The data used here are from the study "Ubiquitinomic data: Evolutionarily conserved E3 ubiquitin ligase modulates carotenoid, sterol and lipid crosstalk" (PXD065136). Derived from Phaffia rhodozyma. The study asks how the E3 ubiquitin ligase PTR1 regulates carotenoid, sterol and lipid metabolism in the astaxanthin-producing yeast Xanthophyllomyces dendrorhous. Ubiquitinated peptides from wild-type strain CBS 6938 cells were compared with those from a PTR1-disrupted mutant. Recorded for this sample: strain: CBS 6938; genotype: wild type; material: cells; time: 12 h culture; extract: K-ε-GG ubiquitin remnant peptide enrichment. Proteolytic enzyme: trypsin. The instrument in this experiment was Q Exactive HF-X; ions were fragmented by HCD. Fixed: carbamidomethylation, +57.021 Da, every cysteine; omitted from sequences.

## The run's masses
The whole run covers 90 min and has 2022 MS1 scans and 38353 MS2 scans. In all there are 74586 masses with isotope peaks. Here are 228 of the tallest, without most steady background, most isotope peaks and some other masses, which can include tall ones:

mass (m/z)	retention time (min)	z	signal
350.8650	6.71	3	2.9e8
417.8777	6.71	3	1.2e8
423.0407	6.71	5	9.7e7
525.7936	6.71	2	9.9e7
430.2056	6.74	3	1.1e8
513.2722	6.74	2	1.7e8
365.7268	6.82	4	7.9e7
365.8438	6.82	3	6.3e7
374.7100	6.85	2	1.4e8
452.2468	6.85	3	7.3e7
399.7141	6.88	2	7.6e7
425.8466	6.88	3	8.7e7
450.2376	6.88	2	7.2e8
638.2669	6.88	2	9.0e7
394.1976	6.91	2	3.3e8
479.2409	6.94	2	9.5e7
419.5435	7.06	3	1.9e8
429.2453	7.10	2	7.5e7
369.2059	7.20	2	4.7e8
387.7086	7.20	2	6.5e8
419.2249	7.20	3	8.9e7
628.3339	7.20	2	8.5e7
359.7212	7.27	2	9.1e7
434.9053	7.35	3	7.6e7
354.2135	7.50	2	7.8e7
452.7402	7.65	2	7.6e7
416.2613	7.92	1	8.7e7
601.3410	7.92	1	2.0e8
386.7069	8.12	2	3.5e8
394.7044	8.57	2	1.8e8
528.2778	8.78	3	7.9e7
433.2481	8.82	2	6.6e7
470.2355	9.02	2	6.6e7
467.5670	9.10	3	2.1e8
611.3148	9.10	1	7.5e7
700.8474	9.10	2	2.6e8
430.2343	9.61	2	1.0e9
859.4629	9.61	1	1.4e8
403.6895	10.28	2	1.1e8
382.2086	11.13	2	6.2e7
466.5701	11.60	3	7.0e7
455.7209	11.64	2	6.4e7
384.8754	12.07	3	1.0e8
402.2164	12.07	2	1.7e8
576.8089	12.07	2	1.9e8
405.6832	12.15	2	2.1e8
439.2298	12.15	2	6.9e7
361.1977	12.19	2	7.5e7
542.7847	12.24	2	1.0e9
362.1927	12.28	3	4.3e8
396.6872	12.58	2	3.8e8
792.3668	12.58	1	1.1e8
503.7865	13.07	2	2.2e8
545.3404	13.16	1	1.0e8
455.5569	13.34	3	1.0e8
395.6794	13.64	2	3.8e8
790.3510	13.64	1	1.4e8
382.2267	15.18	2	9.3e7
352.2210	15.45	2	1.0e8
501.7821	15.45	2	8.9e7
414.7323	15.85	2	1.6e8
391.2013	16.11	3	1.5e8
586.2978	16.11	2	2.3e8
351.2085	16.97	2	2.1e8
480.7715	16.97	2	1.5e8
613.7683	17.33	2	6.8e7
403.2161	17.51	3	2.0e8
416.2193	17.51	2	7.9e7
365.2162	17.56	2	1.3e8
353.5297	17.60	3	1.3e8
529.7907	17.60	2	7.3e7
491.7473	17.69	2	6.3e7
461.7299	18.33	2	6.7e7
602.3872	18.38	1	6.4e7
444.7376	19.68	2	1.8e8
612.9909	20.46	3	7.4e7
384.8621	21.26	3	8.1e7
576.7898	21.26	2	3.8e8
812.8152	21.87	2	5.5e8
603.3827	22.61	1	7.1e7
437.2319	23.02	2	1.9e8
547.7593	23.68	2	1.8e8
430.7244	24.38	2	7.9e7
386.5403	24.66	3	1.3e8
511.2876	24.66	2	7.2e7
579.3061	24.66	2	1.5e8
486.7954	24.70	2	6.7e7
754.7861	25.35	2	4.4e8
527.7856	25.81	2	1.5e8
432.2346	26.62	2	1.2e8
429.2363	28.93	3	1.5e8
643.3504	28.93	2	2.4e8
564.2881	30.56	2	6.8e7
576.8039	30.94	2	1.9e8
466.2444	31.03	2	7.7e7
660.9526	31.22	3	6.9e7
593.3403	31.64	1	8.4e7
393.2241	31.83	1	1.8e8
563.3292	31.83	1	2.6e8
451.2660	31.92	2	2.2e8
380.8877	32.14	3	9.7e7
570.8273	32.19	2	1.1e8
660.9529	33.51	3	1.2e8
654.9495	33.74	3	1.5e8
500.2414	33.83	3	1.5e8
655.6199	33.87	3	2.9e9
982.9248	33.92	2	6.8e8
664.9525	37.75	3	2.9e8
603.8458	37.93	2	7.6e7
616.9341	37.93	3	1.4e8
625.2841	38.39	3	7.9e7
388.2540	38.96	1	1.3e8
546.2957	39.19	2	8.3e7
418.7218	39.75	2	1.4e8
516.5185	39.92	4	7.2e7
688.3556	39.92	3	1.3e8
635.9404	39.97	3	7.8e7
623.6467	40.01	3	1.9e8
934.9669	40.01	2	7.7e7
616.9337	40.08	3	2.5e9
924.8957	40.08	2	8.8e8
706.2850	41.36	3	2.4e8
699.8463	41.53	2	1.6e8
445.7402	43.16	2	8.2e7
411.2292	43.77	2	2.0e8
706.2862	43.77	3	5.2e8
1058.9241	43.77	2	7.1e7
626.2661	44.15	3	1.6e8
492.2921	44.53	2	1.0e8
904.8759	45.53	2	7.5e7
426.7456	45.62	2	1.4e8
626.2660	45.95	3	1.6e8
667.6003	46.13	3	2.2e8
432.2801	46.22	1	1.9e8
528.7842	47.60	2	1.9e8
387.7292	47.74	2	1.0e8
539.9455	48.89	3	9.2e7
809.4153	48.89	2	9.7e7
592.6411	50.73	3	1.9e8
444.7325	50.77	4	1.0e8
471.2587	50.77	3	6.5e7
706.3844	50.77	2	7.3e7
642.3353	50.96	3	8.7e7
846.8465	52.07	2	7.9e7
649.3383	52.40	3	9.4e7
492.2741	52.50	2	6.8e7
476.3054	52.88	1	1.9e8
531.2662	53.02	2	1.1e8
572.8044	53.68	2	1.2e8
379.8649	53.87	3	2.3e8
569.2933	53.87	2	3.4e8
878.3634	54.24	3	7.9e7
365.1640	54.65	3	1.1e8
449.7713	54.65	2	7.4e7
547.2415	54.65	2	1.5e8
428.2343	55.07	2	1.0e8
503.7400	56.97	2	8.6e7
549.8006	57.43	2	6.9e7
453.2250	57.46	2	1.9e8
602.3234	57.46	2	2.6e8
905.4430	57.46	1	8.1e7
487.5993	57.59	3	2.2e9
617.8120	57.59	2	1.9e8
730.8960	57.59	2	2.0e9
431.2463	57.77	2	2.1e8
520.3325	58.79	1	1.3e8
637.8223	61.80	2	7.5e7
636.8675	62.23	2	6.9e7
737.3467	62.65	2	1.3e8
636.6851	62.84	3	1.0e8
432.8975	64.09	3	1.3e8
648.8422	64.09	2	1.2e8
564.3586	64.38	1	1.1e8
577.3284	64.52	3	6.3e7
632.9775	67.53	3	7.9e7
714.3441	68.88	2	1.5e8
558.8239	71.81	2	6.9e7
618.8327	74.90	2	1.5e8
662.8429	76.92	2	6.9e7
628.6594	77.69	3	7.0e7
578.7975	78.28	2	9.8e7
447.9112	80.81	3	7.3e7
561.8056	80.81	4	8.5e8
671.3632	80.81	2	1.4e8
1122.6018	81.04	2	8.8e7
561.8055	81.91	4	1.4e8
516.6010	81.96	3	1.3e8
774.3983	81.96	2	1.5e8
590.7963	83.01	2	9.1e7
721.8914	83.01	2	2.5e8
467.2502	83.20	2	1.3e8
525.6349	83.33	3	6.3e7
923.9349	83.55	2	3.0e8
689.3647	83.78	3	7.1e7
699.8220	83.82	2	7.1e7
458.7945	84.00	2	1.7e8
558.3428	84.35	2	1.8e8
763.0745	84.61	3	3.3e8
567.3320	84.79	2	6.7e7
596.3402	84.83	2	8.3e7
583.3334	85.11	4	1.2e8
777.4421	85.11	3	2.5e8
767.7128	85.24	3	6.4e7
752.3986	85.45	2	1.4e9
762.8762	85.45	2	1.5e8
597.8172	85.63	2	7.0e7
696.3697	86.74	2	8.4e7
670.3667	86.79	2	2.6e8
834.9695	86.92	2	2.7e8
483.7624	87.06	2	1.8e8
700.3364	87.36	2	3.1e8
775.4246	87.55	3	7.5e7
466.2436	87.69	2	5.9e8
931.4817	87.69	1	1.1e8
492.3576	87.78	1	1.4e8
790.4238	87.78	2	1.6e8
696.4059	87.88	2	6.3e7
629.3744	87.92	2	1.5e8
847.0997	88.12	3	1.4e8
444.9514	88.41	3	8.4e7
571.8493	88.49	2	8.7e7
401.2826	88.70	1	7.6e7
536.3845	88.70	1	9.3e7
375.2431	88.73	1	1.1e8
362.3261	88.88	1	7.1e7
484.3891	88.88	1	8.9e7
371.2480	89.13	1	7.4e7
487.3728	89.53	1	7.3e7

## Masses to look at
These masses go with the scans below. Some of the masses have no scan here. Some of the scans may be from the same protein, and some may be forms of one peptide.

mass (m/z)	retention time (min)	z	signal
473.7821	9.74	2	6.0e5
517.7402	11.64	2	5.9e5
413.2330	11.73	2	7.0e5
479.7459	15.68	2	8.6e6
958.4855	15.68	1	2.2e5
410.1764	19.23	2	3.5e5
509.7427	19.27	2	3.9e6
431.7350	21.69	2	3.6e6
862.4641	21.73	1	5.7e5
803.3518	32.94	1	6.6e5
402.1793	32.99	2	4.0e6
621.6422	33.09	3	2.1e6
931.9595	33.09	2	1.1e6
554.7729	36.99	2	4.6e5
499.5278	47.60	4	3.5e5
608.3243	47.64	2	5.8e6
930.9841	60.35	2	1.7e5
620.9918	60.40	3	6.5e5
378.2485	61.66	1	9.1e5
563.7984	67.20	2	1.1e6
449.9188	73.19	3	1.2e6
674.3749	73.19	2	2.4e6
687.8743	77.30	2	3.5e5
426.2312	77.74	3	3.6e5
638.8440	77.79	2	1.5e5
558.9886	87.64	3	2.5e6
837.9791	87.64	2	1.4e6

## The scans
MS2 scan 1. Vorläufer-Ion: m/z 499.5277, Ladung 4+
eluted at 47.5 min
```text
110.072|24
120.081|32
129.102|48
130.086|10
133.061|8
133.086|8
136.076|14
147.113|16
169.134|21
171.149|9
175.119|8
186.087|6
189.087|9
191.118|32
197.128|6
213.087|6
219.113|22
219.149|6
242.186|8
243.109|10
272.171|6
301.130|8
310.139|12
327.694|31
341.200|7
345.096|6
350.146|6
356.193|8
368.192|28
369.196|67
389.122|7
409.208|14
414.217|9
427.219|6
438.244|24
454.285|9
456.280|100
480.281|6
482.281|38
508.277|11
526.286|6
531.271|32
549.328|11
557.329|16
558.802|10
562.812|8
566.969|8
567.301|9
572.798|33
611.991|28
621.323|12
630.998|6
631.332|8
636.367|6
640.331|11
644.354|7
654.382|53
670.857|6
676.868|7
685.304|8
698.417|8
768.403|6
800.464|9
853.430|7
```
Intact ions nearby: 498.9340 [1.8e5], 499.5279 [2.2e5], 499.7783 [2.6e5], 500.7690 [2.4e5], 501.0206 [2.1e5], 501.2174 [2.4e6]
Assignments: 147.11 y1, 557.33 y5, 654.38 y6, 327.69 y6^2, 219.11 b2, 572.80 b10^2, 621.32 b11^2, 670.86 b12^2, 129.10 y1-H2O, 130.09 y1-NH3, 636.37 y6-H2O, 438.24 b8-NH3^2, 191.12 a2, 310.14 int. PPD, 350.15 int. HPD, 409.21 int. VPPD, 508.28 int. PPDVV, 685.30 int. PTHPDH, 110.07 immonium H, 120.08 immonium F
Rank 1: AFLKPTHPDHPVPPDVVK selected as M+1 [0.90]

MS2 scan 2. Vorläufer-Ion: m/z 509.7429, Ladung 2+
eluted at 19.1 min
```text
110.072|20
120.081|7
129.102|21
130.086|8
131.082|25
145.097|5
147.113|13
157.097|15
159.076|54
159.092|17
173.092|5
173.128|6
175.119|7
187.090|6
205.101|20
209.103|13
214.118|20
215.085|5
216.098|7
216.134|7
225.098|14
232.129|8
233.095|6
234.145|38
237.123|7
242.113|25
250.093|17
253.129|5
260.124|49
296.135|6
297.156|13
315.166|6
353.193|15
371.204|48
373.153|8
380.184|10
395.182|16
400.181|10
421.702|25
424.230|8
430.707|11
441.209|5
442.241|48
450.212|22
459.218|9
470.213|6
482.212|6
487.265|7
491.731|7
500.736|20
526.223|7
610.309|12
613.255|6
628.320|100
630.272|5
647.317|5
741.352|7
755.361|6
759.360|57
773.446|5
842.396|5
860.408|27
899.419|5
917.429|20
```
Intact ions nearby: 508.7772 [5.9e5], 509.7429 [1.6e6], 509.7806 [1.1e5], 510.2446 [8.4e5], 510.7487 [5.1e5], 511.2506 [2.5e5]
Assignments: 147.11 y1, 234.15 y2, 371.20 y3, 442.24 y4, 628.32 y5, 759.36 y6, 380.18 y6^2, 860.41 y7, 430.71 y7^2, 917.43 y8, 459.22 y8^2, 159.08 b2, 260.12 b3, 129.10 y1-H2O, 130.09 y1-NH3, 216.13 y2-H2O, 353.19 y3-H2O, 424.23 y4-H2O, 610.31 y5-H2O, 741.35 y6-H2O, 842.40 y7-H2O, 421.70 y7-H2O^2, 899.42 y8-H2O, 450.21 y8-H2O^2, 242.11 b3-H2O, 373.15 b4-H2O, 630.27 b6-H2O, 131.08 a2, 232.13 a3, 500.74 p-H2O^2, 205.10 int. TM-CO, 209.10 int. AH, 215.09 int. TM-H2O, 225.10 int. HS, 233.10 int. TM, 296.14 int. AHS, 395.18 int. WAH, 482.21 int. WAHS, 526.22 int. MWAH, 110.07 immonium H, 159.09 immonium W
Rank 1: TGTMWAHSK [0.99]

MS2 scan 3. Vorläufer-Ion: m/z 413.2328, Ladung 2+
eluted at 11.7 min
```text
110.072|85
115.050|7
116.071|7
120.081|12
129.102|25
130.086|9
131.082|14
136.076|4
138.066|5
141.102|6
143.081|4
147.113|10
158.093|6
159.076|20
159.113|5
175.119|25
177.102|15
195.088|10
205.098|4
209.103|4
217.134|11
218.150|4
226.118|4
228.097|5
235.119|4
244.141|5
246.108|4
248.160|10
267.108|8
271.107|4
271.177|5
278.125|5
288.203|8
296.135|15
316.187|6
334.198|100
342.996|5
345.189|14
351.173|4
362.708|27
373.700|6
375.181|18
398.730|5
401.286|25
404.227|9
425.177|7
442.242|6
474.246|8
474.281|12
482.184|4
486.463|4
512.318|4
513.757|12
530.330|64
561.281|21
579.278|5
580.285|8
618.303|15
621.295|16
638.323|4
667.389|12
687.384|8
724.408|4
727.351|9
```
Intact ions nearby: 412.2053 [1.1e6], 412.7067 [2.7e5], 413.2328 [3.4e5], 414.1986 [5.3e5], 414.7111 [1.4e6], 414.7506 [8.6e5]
Assignments: 175.12 y1, 288.20 y2, 401.29 y3, 530.33 y4, 667.39 y5, 334.20 y5^2, 724.41 y6, 362.71 y6^2, 159.08 b2, 296.14 b3, 425.18 b4, 158.09 y1-NH3, 271.18 y2-NH3, 512.32 y4-H2O, 278.13 b3-H2O, 131.08 a2, 404.23 p-H2O^2, 195.09 int. GH, 267.11 int. HE, 110.07 immonium H
Rank 1: TGHEIIR [0.99]

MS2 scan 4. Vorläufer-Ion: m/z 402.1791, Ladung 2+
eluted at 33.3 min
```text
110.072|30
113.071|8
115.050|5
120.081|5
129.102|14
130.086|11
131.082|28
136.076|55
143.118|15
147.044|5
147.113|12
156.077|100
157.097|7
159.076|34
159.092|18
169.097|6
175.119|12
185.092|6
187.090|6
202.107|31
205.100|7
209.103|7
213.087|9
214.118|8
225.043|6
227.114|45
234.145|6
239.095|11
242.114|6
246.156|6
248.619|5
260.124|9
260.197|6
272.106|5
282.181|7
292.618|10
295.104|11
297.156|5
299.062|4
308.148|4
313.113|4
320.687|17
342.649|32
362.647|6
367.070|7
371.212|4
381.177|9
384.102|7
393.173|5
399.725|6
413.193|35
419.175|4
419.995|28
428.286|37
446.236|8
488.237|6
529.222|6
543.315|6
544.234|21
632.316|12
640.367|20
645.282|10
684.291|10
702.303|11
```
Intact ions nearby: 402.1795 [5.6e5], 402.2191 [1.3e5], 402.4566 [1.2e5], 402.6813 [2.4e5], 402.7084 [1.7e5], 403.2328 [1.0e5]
Against scan 2, this peptide measures about 215.13 Da lighter. Shared peaks include that scan's b2 and b3. Shifted by that mass: scan 2's y3 to 156.08 (y1 here), y4 to 227.11 (y2 here), y5 to 413.19 (y3 here), y6 to 544.23 (y4 here), y7 to 645.28 (y5 here).
Assignments: 156.08 y1, 227.11 y2, 413.19 y3, 544.23 y4, 645.28 y5, 702.30 y6, 159.08 b2, 260.12 b3, 209.10 y2-H2O, 684.29 y6-H2O, 342.65 y6-H2O^2, 242.11 b3-H2O, 131.08 a2, 393.17 p-H2O^2, 419.18 int. TMW, 110.07 immonium H, 159.09 immonium W
Rank 1: TGTMWAH [0.99]

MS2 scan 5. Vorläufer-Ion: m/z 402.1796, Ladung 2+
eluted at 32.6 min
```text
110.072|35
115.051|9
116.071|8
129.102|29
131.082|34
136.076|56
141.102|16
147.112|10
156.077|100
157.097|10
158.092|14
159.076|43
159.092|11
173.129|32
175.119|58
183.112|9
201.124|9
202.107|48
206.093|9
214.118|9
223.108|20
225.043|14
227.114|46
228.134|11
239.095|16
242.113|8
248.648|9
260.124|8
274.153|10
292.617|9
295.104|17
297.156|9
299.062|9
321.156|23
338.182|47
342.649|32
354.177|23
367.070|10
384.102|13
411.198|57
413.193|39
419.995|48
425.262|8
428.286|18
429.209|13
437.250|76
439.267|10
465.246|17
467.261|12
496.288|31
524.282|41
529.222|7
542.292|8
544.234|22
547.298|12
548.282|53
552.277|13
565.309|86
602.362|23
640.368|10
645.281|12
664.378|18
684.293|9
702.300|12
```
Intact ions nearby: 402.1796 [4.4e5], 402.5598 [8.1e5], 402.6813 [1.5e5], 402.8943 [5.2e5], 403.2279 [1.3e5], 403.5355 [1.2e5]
Same precursor as scan 4. Recurring here: that scan's b2, b3, y1, y2, y3, y4, y5 and y6.
Assignments: 156.08 y1, 227.11 y2, 413.19 y3, 544.23 y4, 645.28 y5, 702.30 y6, 159.08 b2, 260.12 b3, 684.29 y6-H2O, 342.65 y6-H2O^2, 242.11 b3-H2O, 131.08 a2, 110.07 immonium H, 159.09 immonium W
Rank 1: TGTMWAH [0.99]

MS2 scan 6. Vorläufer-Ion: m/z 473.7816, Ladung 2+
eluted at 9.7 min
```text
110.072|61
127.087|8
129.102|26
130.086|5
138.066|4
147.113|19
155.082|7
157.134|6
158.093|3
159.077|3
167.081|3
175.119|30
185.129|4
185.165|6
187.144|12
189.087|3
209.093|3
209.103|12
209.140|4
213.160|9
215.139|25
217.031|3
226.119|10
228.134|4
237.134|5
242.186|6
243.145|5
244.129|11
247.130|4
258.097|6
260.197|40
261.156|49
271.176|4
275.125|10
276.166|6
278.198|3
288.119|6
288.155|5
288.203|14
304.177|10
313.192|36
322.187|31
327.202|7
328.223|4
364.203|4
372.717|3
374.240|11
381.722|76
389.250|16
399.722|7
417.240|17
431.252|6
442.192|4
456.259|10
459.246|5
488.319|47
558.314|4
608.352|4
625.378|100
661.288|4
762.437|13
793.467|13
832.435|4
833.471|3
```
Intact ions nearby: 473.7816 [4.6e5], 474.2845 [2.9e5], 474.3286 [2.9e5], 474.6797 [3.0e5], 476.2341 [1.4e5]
Assignments: 175.12 y1, 276.17 y2, 389.25 y3, 488.32 y4, 625.38 y5, 313.19 y5^2, 762.44 y6, 381.72 y6^2, 833.47 y7, 417.24 y7^2, 185.13 b2, 322.19 b3, 459.25 b4, 558.31 b5, 158.09 y1-NH3, 608.35 y5-NH3, 372.72 y6-H2O^2, 304.18 b3-H2O, 157.13 a2, 431.25 a4, 185.17 int. VL-CO, 187.14 int. LT-CO, 209.10 int. AH, 209.14 int. HV-CO, 213.16 int. VL, 215.14 int. LT, 237.13 int. HV, 247.13 int. HH-CO, 275.13 int. HH, 110.07 immonium H
Rank 1: LAHHVLTR [0.99]

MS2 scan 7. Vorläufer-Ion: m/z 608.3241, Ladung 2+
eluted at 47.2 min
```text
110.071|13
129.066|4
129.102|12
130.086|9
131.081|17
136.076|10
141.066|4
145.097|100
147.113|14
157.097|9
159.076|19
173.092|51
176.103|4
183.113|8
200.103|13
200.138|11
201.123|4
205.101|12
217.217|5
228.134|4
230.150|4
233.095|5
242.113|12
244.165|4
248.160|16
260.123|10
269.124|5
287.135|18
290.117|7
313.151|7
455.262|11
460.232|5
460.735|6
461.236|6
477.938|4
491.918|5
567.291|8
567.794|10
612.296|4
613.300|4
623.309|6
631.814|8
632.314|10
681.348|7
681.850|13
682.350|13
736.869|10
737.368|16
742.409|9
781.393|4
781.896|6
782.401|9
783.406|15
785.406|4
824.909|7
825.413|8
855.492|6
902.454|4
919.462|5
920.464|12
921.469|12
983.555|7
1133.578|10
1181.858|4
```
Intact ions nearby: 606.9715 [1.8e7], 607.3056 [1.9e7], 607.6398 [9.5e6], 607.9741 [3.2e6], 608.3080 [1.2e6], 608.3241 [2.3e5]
Assignments: 147.11 y1, 244.17 y2, 455.26 y4, 742.41 y7, 855.49 y8, 983.56 y10, 233.10 b2, 290.12 b3, 129.10 y1-H2O, 130.09 y1-NH3, 205.10 a2
Rank 1: TMGALSVTPNPK [0.90]
Apparently also in the isolation window: TASAQVEGGVHGLNSYTK, 3+, precursor 606.97. Ions: 173.09 b2, 248.16 y2, 260.12 b3, 612.30 y5, 782.40 y7, 919.46 y8

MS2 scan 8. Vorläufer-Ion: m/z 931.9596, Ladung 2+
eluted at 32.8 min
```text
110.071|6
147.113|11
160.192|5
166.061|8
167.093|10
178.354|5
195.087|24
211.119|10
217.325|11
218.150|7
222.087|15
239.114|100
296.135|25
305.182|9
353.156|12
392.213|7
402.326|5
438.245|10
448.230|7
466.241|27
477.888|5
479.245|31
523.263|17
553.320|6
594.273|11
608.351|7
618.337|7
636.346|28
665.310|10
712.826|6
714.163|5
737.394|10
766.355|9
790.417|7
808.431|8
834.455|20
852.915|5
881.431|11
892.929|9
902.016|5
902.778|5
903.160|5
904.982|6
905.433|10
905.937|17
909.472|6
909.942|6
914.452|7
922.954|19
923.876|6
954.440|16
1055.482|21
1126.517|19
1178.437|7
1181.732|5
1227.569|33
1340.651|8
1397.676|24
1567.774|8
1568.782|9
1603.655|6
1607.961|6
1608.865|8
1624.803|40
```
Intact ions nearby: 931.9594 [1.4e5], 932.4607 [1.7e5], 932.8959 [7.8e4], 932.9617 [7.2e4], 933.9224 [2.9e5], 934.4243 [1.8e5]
Assignments: 147.11 y1, 218.15 y2, 305.18 y3, 392.21 y4, 479.25 y5, 594.27 y6, 665.31 y7, 766.36 y8, 954.44 y10, 1055.48 y11, 1126.52 y12, 1227.57 y13, 1340.65 y14, 1397.68 y15, 1567.77 y17, 1624.80 y18, 881.43 y19^2, 239.11 b2, 296.14 b3, 353.16 b4, 466.24 b5, 523.26 b6, 636.35 b7, 737.39 b8, 808.43 b9, 909.47 b10, 448.23 b5-H2O, 618.34 b7-H2O, 790.42 b9-H2O, 211.12 a2, 438.25 a5, 608.35 a7, 922.95 p-H2O^2, 167.09 int. HG-CO, 195.09 int. HG, 110.07 immonium H, 1568.78 y17 13C
Rank 1: THGGLGLTATSTTADSSSAK [0.99]

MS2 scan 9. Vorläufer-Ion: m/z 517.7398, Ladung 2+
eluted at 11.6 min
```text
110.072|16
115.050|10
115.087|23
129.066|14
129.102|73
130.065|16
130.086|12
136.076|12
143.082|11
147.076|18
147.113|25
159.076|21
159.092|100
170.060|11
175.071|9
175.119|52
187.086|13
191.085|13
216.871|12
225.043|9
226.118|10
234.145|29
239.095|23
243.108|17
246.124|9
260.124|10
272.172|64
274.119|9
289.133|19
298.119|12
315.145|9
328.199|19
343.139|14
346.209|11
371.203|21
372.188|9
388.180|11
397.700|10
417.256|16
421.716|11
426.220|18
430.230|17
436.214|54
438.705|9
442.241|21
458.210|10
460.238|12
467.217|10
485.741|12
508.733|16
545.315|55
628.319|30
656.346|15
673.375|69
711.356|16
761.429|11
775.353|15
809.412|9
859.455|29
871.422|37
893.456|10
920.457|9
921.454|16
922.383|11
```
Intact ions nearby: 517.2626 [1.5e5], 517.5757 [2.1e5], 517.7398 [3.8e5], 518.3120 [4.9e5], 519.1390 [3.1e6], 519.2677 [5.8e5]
Compared with scan 2, this peptide measures about 15.99 Da heavier. The peaks in common include that scan's b2, b3, y1, y2, y3, y4 and y5. Moved by the same mass, divided by the ion's charge: that scan's y6 to 775.35, y6^2 to 388.18, y7^2 to 438.71, y8^2 to 467.22.
Assignments: 147.11 y1, 234.15 y2, 371.20 y3, 442.24 y4, 628.32 y5, 775.35 y6, 388.18 y6^2, 438.71 y7^2, 467.22 y8^2, 159.08 b2, 260.12 b3, 129.10 y1-H2O, 130.09 y1-NH3, 711.36 y6-CH4SO, 458.21 y8-H2O^2, 485.74 p-CH4SO^2, 508.73 p-H2O^2, 110.07 immonium H, 159.09 immonium W
Rank 1: TGTM(ox)WAHSK [0.99]

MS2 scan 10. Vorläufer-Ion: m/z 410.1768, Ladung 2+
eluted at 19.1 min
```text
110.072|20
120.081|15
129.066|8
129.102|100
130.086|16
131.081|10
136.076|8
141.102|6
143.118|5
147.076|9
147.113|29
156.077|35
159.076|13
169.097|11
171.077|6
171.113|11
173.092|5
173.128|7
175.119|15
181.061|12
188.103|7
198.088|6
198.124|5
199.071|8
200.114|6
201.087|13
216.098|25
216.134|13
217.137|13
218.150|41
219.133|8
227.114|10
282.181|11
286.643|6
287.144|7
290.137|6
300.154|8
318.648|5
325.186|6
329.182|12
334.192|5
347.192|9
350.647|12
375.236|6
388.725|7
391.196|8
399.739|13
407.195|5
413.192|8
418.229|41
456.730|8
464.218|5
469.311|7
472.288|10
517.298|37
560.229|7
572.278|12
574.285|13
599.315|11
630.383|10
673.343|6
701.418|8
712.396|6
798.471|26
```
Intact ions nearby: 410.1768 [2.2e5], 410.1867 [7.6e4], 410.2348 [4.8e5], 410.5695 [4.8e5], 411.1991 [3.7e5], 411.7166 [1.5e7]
Compared with scan 5, the neutral mass is about 15.99 Da heavier. Shared peaks include scan 5's b2, y1, y2 and y3. Moved by the same mass: that scan's y4 to 560.23.
Assignments: 156.08 y1, 227.11 y2, 413.19 y3, 560.23 y4, 159.08 b2, 350.65 y6-H2O^2, 131.08 a2, 110.07 immonium H
Rank 1: TGTM(ox)WAH [0.80]

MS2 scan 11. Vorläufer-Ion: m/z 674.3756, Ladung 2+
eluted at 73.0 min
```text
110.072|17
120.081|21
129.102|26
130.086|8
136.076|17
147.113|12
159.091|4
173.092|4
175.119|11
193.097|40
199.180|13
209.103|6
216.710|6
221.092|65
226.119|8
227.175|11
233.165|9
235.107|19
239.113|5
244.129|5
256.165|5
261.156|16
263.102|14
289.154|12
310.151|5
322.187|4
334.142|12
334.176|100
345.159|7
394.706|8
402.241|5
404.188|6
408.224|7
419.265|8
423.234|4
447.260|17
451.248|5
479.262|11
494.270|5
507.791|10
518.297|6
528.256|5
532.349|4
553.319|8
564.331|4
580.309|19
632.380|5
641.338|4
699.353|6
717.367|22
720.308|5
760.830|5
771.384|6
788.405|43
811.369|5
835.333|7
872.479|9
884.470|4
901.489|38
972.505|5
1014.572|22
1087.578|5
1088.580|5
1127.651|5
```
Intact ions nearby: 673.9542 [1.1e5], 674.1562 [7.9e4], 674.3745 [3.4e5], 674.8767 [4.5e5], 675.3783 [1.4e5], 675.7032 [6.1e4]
Assignments: 147.11 y1, 261.16 y2, 408.22 y3, 479.26 y4, 580.31 y5, 717.37 y6, 788.41 y7, 394.71 y7^2, 901.49 y8, 451.25 y8^2, 1014.57 y9, 507.79 y9^2, 1127.65 y10, 564.33 y10^2, 221.09 b2, 334.18 b3, 447.26 b4, 129.10 y1-H2O, 130.09 y1-NH3, 244.13 y2-NH3, 699.35 y6-H2O, 771.38 y7-NH3, 884.47 y8-NH3, 193.10 a2, 419.27 a4, 173.09 int. TA, 199.18 int. LL-CO, 209.10 int. AH, 227.18 int. LL, 239.11 int. HT, 310.15 int. AHT, 322.19 int. IAH, 423.23 int. IAHT, 110.07 immonium H, 120.08 immonium F, 136.08 immonium Y
Rank 1: GYLLIAHTAFNK [0.99]

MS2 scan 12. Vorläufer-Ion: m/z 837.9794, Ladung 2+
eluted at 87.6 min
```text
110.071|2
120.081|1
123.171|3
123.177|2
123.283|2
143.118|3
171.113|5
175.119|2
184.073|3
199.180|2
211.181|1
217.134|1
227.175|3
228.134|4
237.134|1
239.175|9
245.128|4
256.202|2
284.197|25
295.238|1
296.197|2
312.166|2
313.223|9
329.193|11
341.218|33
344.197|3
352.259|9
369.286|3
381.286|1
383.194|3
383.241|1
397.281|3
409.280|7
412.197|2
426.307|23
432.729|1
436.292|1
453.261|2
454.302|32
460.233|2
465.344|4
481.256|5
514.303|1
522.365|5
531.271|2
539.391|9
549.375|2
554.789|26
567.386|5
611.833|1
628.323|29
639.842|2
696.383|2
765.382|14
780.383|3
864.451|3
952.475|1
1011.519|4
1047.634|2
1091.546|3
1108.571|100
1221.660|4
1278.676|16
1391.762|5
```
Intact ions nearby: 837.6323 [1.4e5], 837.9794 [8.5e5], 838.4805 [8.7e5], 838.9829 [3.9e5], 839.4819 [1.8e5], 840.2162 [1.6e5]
Assignments: 175.12 y1, 329.19 y3, 460.23 y4, 531.27 y5, 628.32 y6, 765.38 y7, 864.45 y8, 432.73 y8^2, 1011.52 y9, 1108.57 y10, 554.79 y10^2, 1221.66 y11, 1278.68 y12, 639.84 y12^2, 1391.76 y13, 696.38 y13^2, 171.11 b2, 284.20 b3, 397.28 b4, 454.30 b5, 567.39 b6, 1047.63 b10, 312.17 y3-NH3, 1091.55 y10-NH3, 436.29 b5-H2O, 549.38 b6-H2O, 143.12 a2, 256.20 a3, 369.29 a4, 426.31 a5, 539.39 a6, 199.18 int. LI-CO, 217.13 int. PF-CO, 227.18 int. LI, 237.13 int. VH, 245.13 int. PF, 344.20 int. PFV, 481.26 int. PFVH, 110.07 immonium H, 120.08 immonium F
Rank 1: GLILGIPFVHPAMPGR [0.99]

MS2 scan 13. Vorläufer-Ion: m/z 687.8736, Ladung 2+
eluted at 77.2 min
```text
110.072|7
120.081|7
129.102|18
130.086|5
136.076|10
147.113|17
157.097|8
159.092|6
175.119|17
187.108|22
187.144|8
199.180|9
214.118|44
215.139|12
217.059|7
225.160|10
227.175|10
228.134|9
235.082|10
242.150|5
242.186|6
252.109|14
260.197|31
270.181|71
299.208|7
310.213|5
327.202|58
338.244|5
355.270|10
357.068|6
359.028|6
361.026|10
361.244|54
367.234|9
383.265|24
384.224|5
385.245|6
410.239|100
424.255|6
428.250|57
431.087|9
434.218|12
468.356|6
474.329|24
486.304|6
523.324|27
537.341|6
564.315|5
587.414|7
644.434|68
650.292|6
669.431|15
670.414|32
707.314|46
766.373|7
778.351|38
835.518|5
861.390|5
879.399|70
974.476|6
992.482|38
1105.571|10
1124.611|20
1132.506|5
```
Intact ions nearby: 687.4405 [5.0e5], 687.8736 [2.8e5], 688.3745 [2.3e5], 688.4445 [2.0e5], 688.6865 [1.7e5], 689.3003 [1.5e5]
Assignments: 175.12 y1, 434.22 y3, 650.29 y5, 707.31 y6, 778.35 y7, 879.40 y8, 992.48 y9, 1105.57 y10, 157.10 b2, 270.18 b3, 383.27 b4, 861.39 y8-H2O, 974.48 y9-H2O, 129.10 a2, 242.19 a3, 355.27 a4
Rank 1: GVLLLTAGTDCVR [0.99]

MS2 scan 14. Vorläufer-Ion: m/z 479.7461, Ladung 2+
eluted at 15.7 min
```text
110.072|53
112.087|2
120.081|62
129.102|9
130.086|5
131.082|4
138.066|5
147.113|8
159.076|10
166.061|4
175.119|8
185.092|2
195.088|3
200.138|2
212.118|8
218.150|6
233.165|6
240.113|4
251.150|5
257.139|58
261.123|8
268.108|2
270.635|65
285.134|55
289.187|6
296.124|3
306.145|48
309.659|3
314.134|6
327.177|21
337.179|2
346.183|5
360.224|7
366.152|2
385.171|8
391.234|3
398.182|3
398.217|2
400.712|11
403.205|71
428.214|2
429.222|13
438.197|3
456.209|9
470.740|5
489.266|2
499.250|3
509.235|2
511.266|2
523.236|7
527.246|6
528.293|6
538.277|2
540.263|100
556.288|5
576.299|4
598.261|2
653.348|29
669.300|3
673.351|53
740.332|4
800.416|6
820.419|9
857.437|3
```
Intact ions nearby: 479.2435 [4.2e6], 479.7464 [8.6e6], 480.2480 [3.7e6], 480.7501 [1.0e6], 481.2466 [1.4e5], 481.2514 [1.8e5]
Assignments: 175.12 y1, 346.18 y3, 403.21 y4, 540.26 y5, 270.64 y5^2, 653.35 y6, 327.18 y6^2, 800.42 y7, 400.71 y7^2, 857.44 y8, 429.22 y8^2, 159.08 b2, 306.15 b3, 556.29 b5, 523.24 y5-NH3, 538.28 b5-H2O, 131.08 a2, 528.29 a5, 470.74 p-H2O^2, 195.09 int. HG, 251.15 int. IH, 366.15 int. HGGN, 398.22 int. FIH, 110.07 immonium H, 112.09 immonium R-NH3, 120.08 immonium F
Rank 1: TGFIHGGNR [0.99]

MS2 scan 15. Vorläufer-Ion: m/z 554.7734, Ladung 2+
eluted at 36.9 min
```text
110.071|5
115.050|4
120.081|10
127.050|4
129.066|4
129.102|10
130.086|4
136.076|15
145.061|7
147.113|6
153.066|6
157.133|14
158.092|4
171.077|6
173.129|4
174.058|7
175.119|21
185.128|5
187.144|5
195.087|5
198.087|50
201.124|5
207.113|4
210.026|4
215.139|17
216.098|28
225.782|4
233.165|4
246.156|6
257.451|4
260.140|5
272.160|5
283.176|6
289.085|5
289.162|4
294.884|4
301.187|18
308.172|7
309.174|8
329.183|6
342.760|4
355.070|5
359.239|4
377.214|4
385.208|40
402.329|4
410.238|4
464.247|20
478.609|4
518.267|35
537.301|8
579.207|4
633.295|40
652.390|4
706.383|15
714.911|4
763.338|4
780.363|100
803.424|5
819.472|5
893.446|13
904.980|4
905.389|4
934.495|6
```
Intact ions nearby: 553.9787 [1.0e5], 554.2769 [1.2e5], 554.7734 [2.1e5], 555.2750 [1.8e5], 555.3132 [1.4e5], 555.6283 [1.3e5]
Assignments: 175.12 y1, 289.16 y2, 518.27 y4, 633.30 y5, 780.36 y6, 893.45 y7, 145.06 b2, 216.10 b3, 329.18 b4, 158.09 y1-NH3, 763.34 y6-NH3, 127.05 b2-H2O, 198.09 b3-H2O, 301.19 a4, 157.13 int. AI-CO, 185.13 int. AI, 272.16 int. SAI, 120.08 immonium F
Rank 1: GSAIFDTQNR [0.99]

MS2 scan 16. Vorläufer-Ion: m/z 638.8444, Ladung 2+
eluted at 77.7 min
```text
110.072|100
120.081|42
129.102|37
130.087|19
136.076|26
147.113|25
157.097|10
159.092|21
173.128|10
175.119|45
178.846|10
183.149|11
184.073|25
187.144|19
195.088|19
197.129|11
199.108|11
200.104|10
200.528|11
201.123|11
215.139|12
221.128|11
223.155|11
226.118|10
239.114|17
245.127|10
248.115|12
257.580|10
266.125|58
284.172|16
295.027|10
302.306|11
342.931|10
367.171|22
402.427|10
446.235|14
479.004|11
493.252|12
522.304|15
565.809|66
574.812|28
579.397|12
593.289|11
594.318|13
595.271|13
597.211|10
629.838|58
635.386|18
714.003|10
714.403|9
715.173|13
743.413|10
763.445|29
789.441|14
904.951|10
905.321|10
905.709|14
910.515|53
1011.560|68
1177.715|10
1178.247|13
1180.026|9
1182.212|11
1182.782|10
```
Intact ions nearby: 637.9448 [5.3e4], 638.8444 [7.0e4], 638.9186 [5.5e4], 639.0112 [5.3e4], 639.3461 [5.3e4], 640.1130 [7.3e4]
Assignments: 175.12 y1, 522.30 y4, 635.39 y5, 763.45 y6, 910.52 y7, 1011.56 y8, 574.81 y9^2, 266.13 b3, 367.17 b4, 565.81 y9-H2O^2, 594.32 y10-H2O^2, 248.12 b3-H2O, 629.84 p-H2O^2, 173.13 int. LS-CO, 195.09 int. GH, 201.12 int. LS, 239.11 int. HT, 110.07 immonium H, 120.08 immonium F
Rank 1: AGHTFQLSFIR [0.99]

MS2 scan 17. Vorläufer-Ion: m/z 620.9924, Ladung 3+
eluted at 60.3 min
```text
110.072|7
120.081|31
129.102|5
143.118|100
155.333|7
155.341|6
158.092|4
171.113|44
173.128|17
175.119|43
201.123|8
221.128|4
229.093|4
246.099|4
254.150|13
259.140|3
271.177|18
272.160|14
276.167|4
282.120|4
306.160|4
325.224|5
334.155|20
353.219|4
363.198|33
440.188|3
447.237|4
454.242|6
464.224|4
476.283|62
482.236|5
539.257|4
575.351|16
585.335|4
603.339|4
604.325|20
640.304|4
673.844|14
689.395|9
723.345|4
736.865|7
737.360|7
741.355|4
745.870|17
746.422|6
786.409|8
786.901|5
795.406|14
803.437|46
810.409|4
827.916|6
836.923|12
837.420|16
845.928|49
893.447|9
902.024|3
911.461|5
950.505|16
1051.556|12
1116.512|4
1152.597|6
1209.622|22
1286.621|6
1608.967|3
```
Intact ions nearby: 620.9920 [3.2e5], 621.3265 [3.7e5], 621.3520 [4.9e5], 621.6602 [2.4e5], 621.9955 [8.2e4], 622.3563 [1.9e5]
Assignments: 175.12 y1, 276.17 y2, 363.20 y3, 476.28 y4, 575.35 y5, 689.40 y6, 746.42 y7, 803.44 y8, 950.51 y9, 1051.56 y10, 1152.60 y11, 1209.62 y12, 673.84 y13^2, 745.87 y15^2, 795.41 y16^2, 845.93 y17^2, 171.11 b2, 272.16 b3, 810.41 b9, 911.46 b10, 1286.62 b14, 158.09 y1-NH3, 259.14 y2-NH3, 786.41 y8-NH3, 736.87 y15-H2O^2, 737.36 y15-NH3^2, 836.92 y17-H2O^2, 837.42 y17-NH3^2, 254.15 b3-H2O, 353.22 b4-H2O, 893.45 b10-H2O, 143.12 a2, 173.13 int. VT-CO, 201.12 int. VT, 229.09 int. GGN, 282.12 int. GSH, 110.07 immonium H, 120.08 immonium F
Rank 1: AVTVGSHGTTFGGNVLSTR [0.99]

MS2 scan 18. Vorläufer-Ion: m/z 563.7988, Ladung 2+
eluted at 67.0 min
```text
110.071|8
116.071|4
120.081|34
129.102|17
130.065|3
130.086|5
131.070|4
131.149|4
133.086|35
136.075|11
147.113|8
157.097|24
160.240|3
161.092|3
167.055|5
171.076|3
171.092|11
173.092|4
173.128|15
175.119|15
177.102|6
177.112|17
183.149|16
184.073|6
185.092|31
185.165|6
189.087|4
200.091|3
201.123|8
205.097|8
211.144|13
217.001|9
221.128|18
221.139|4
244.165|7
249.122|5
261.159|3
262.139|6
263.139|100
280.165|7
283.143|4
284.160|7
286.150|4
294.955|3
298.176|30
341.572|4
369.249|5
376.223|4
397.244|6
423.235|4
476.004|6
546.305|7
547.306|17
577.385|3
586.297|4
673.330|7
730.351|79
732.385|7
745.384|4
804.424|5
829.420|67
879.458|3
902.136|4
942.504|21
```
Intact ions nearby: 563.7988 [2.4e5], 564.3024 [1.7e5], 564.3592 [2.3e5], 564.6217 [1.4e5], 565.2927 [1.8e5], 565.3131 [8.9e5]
Assignments: 175.12 y1, 423.24 y3, 586.30 y4, 673.33 y5, 730.35 y6, 829.42 y7, 942.50 y8, 185.09 b2, 298.18 b3, 397.24 b4, 280.17 b3-H2O, 157.10 a2, 369.25 a4, 183.15 int. PI-CO, 211.14 int. PI, 221.13 int. FT-CO, 249.12 int. FT, 120.08 immonium F, 136.08 immonium Y
Rank 1: SPIVGSYFTR [0.99]

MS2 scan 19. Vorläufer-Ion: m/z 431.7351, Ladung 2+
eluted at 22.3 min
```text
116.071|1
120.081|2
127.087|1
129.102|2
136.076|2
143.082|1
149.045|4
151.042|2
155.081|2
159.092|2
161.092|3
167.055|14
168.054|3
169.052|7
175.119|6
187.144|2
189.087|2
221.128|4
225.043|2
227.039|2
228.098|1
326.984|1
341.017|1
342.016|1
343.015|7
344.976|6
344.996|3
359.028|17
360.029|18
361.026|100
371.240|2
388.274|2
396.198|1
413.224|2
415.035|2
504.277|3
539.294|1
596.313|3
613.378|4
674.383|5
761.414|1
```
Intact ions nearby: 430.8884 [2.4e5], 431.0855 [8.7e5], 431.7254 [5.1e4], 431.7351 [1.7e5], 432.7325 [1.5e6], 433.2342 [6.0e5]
Assignments: 175.12 y1, 504.28 y4, 674.38 y6, 761.41 y7, 189.09 b2, 228.10 b3-H2O, 161.09 a2
Rank 1: TSGLTVER [0.90]

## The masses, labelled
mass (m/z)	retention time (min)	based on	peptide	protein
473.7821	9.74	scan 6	LAHHVLTR	Acetylornithine aminotransferase (A0A0F7STN9)
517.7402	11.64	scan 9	TGTM(ox)WAHSK	Acetylornithine aminotransferase (A0A0F7STN9)
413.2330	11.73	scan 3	TGHEIIR	Pattern-formation protein/guanine nucleotide exchange factor (A0A0F7SIQ7)
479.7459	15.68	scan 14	TGFIHGGNR	Glycogen debranching enzyme (A0A0F7SJN9)
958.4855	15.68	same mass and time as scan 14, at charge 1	TGFIHGGNR	Glycogen debranching enzyme (A0A0F7SJN9)
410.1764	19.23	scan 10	TGTM(ox)WAH (uncertain)	Acetylornithine aminotransferase (A0A0F7STN9), if the peptide is right
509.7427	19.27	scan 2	TGTMWAHSK	Acetylornithine aminotransferase (A0A0F7STN9)
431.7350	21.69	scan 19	TSGLTVER	Pattern-formation protein/guanine nucleotide exchange factor (A0A0F7SIQ7)
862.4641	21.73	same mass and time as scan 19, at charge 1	TSGLTVER	Pattern-formation protein/guanine nucleotide exchange factor (A0A0F7SIQ7)
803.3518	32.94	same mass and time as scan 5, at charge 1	TGTMWAH	Acetylornithine aminotransferase (A0A0F7STN9)
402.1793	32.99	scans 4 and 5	TGTMWAH	Acetylornithine aminotransferase (A0A0F7STN9)
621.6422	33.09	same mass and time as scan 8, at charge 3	THGGLGLTATSTTADSSSAK	Acetylornithine aminotransferase (A0A0F7STN9)
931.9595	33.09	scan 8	THGGLGLTATSTTADSSSAK	Acetylornithine aminotransferase (A0A0F7STN9)
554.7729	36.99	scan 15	GSAIFDTQNR	Acetylornithine aminotransferase (A0A0F7STN9)
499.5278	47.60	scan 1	AFLKPTHPDHPVPPDVVK selected as M+1	Acetylornithine aminotransferase (A0A0F7STN9)
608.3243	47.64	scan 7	TMGALSVTPNPK	Acetylornithine aminotransferase (A0A0F7STN9)
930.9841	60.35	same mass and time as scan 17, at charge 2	AVTVGSHGTTFGGNVLSTR	Acetylornithine aminotransferase (A0A0F7STN9)
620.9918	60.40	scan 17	AVTVGSHGTTFGGNVLSTR	Acetylornithine aminotransferase (A0A0F7STN9)
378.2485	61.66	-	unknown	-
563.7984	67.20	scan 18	SPIVGSYFTR	Glycogen debranching enzyme (A0A0F7SJN9)
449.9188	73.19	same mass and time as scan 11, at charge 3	GYLLIAHTAFNK	Glycogen debranching enzyme (A0A0F7SJN9)
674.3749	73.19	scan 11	GYLLIAHTAFNK	Glycogen debranching enzyme (A0A0F7SJN9)
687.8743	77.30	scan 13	GVLLLTAGTDCVR	Acetylornithine aminotransferase (A0A0F7STN9)
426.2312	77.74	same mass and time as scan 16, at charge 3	AGHTFQLSFIR	Pattern-formation protein/guanine nucleotide exchange factor (A0A0F7SIQ7)
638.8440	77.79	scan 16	AGHTFQLSFIR	Pattern-formation protein/guanine nucleotide exchange factor (A0A0F7SIQ7)
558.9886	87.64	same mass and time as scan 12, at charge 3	GLILGIPFVHPAMPGR	Acetylornithine aminotransferase (A0A0F7STN9)
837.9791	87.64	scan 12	GLILGIPFVHPAMPGR	Acetylornithine aminotransferase (A0A0F7STN9)

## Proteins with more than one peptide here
- Scans 1, 2, 4, 5, 6, 7, 8, 9, 12, 13, 15 and 17: 10 peptides of Acetylornithine aminotransferase (A0A0F7STN9, Phaffia rhodozyma). These scans cover residues 35-52, 77-86, 143-162, 208-219, 298-306, 340-366, 421-436 and 445-457 of its 496 residues. Scan 10 may belong here too.
- Scans 3, 16 and 19: 3 peptides of Pattern-formation protein/guanine nucleotide exchange factor (A0A0F7SIQ7, Phaffia rhodozyma). These scans cover residues 855-862, 1655-1665 and 1810-1816 of its 1866 residues.
- Scans 11, 14 and 18: 3 peptides of Glycogen debranching enzyme (A0A0F7SJN9, Phaffia rhodozyma). These scans cover residues 576-585, 898-909 and 1355-1363 of its 1653 residues.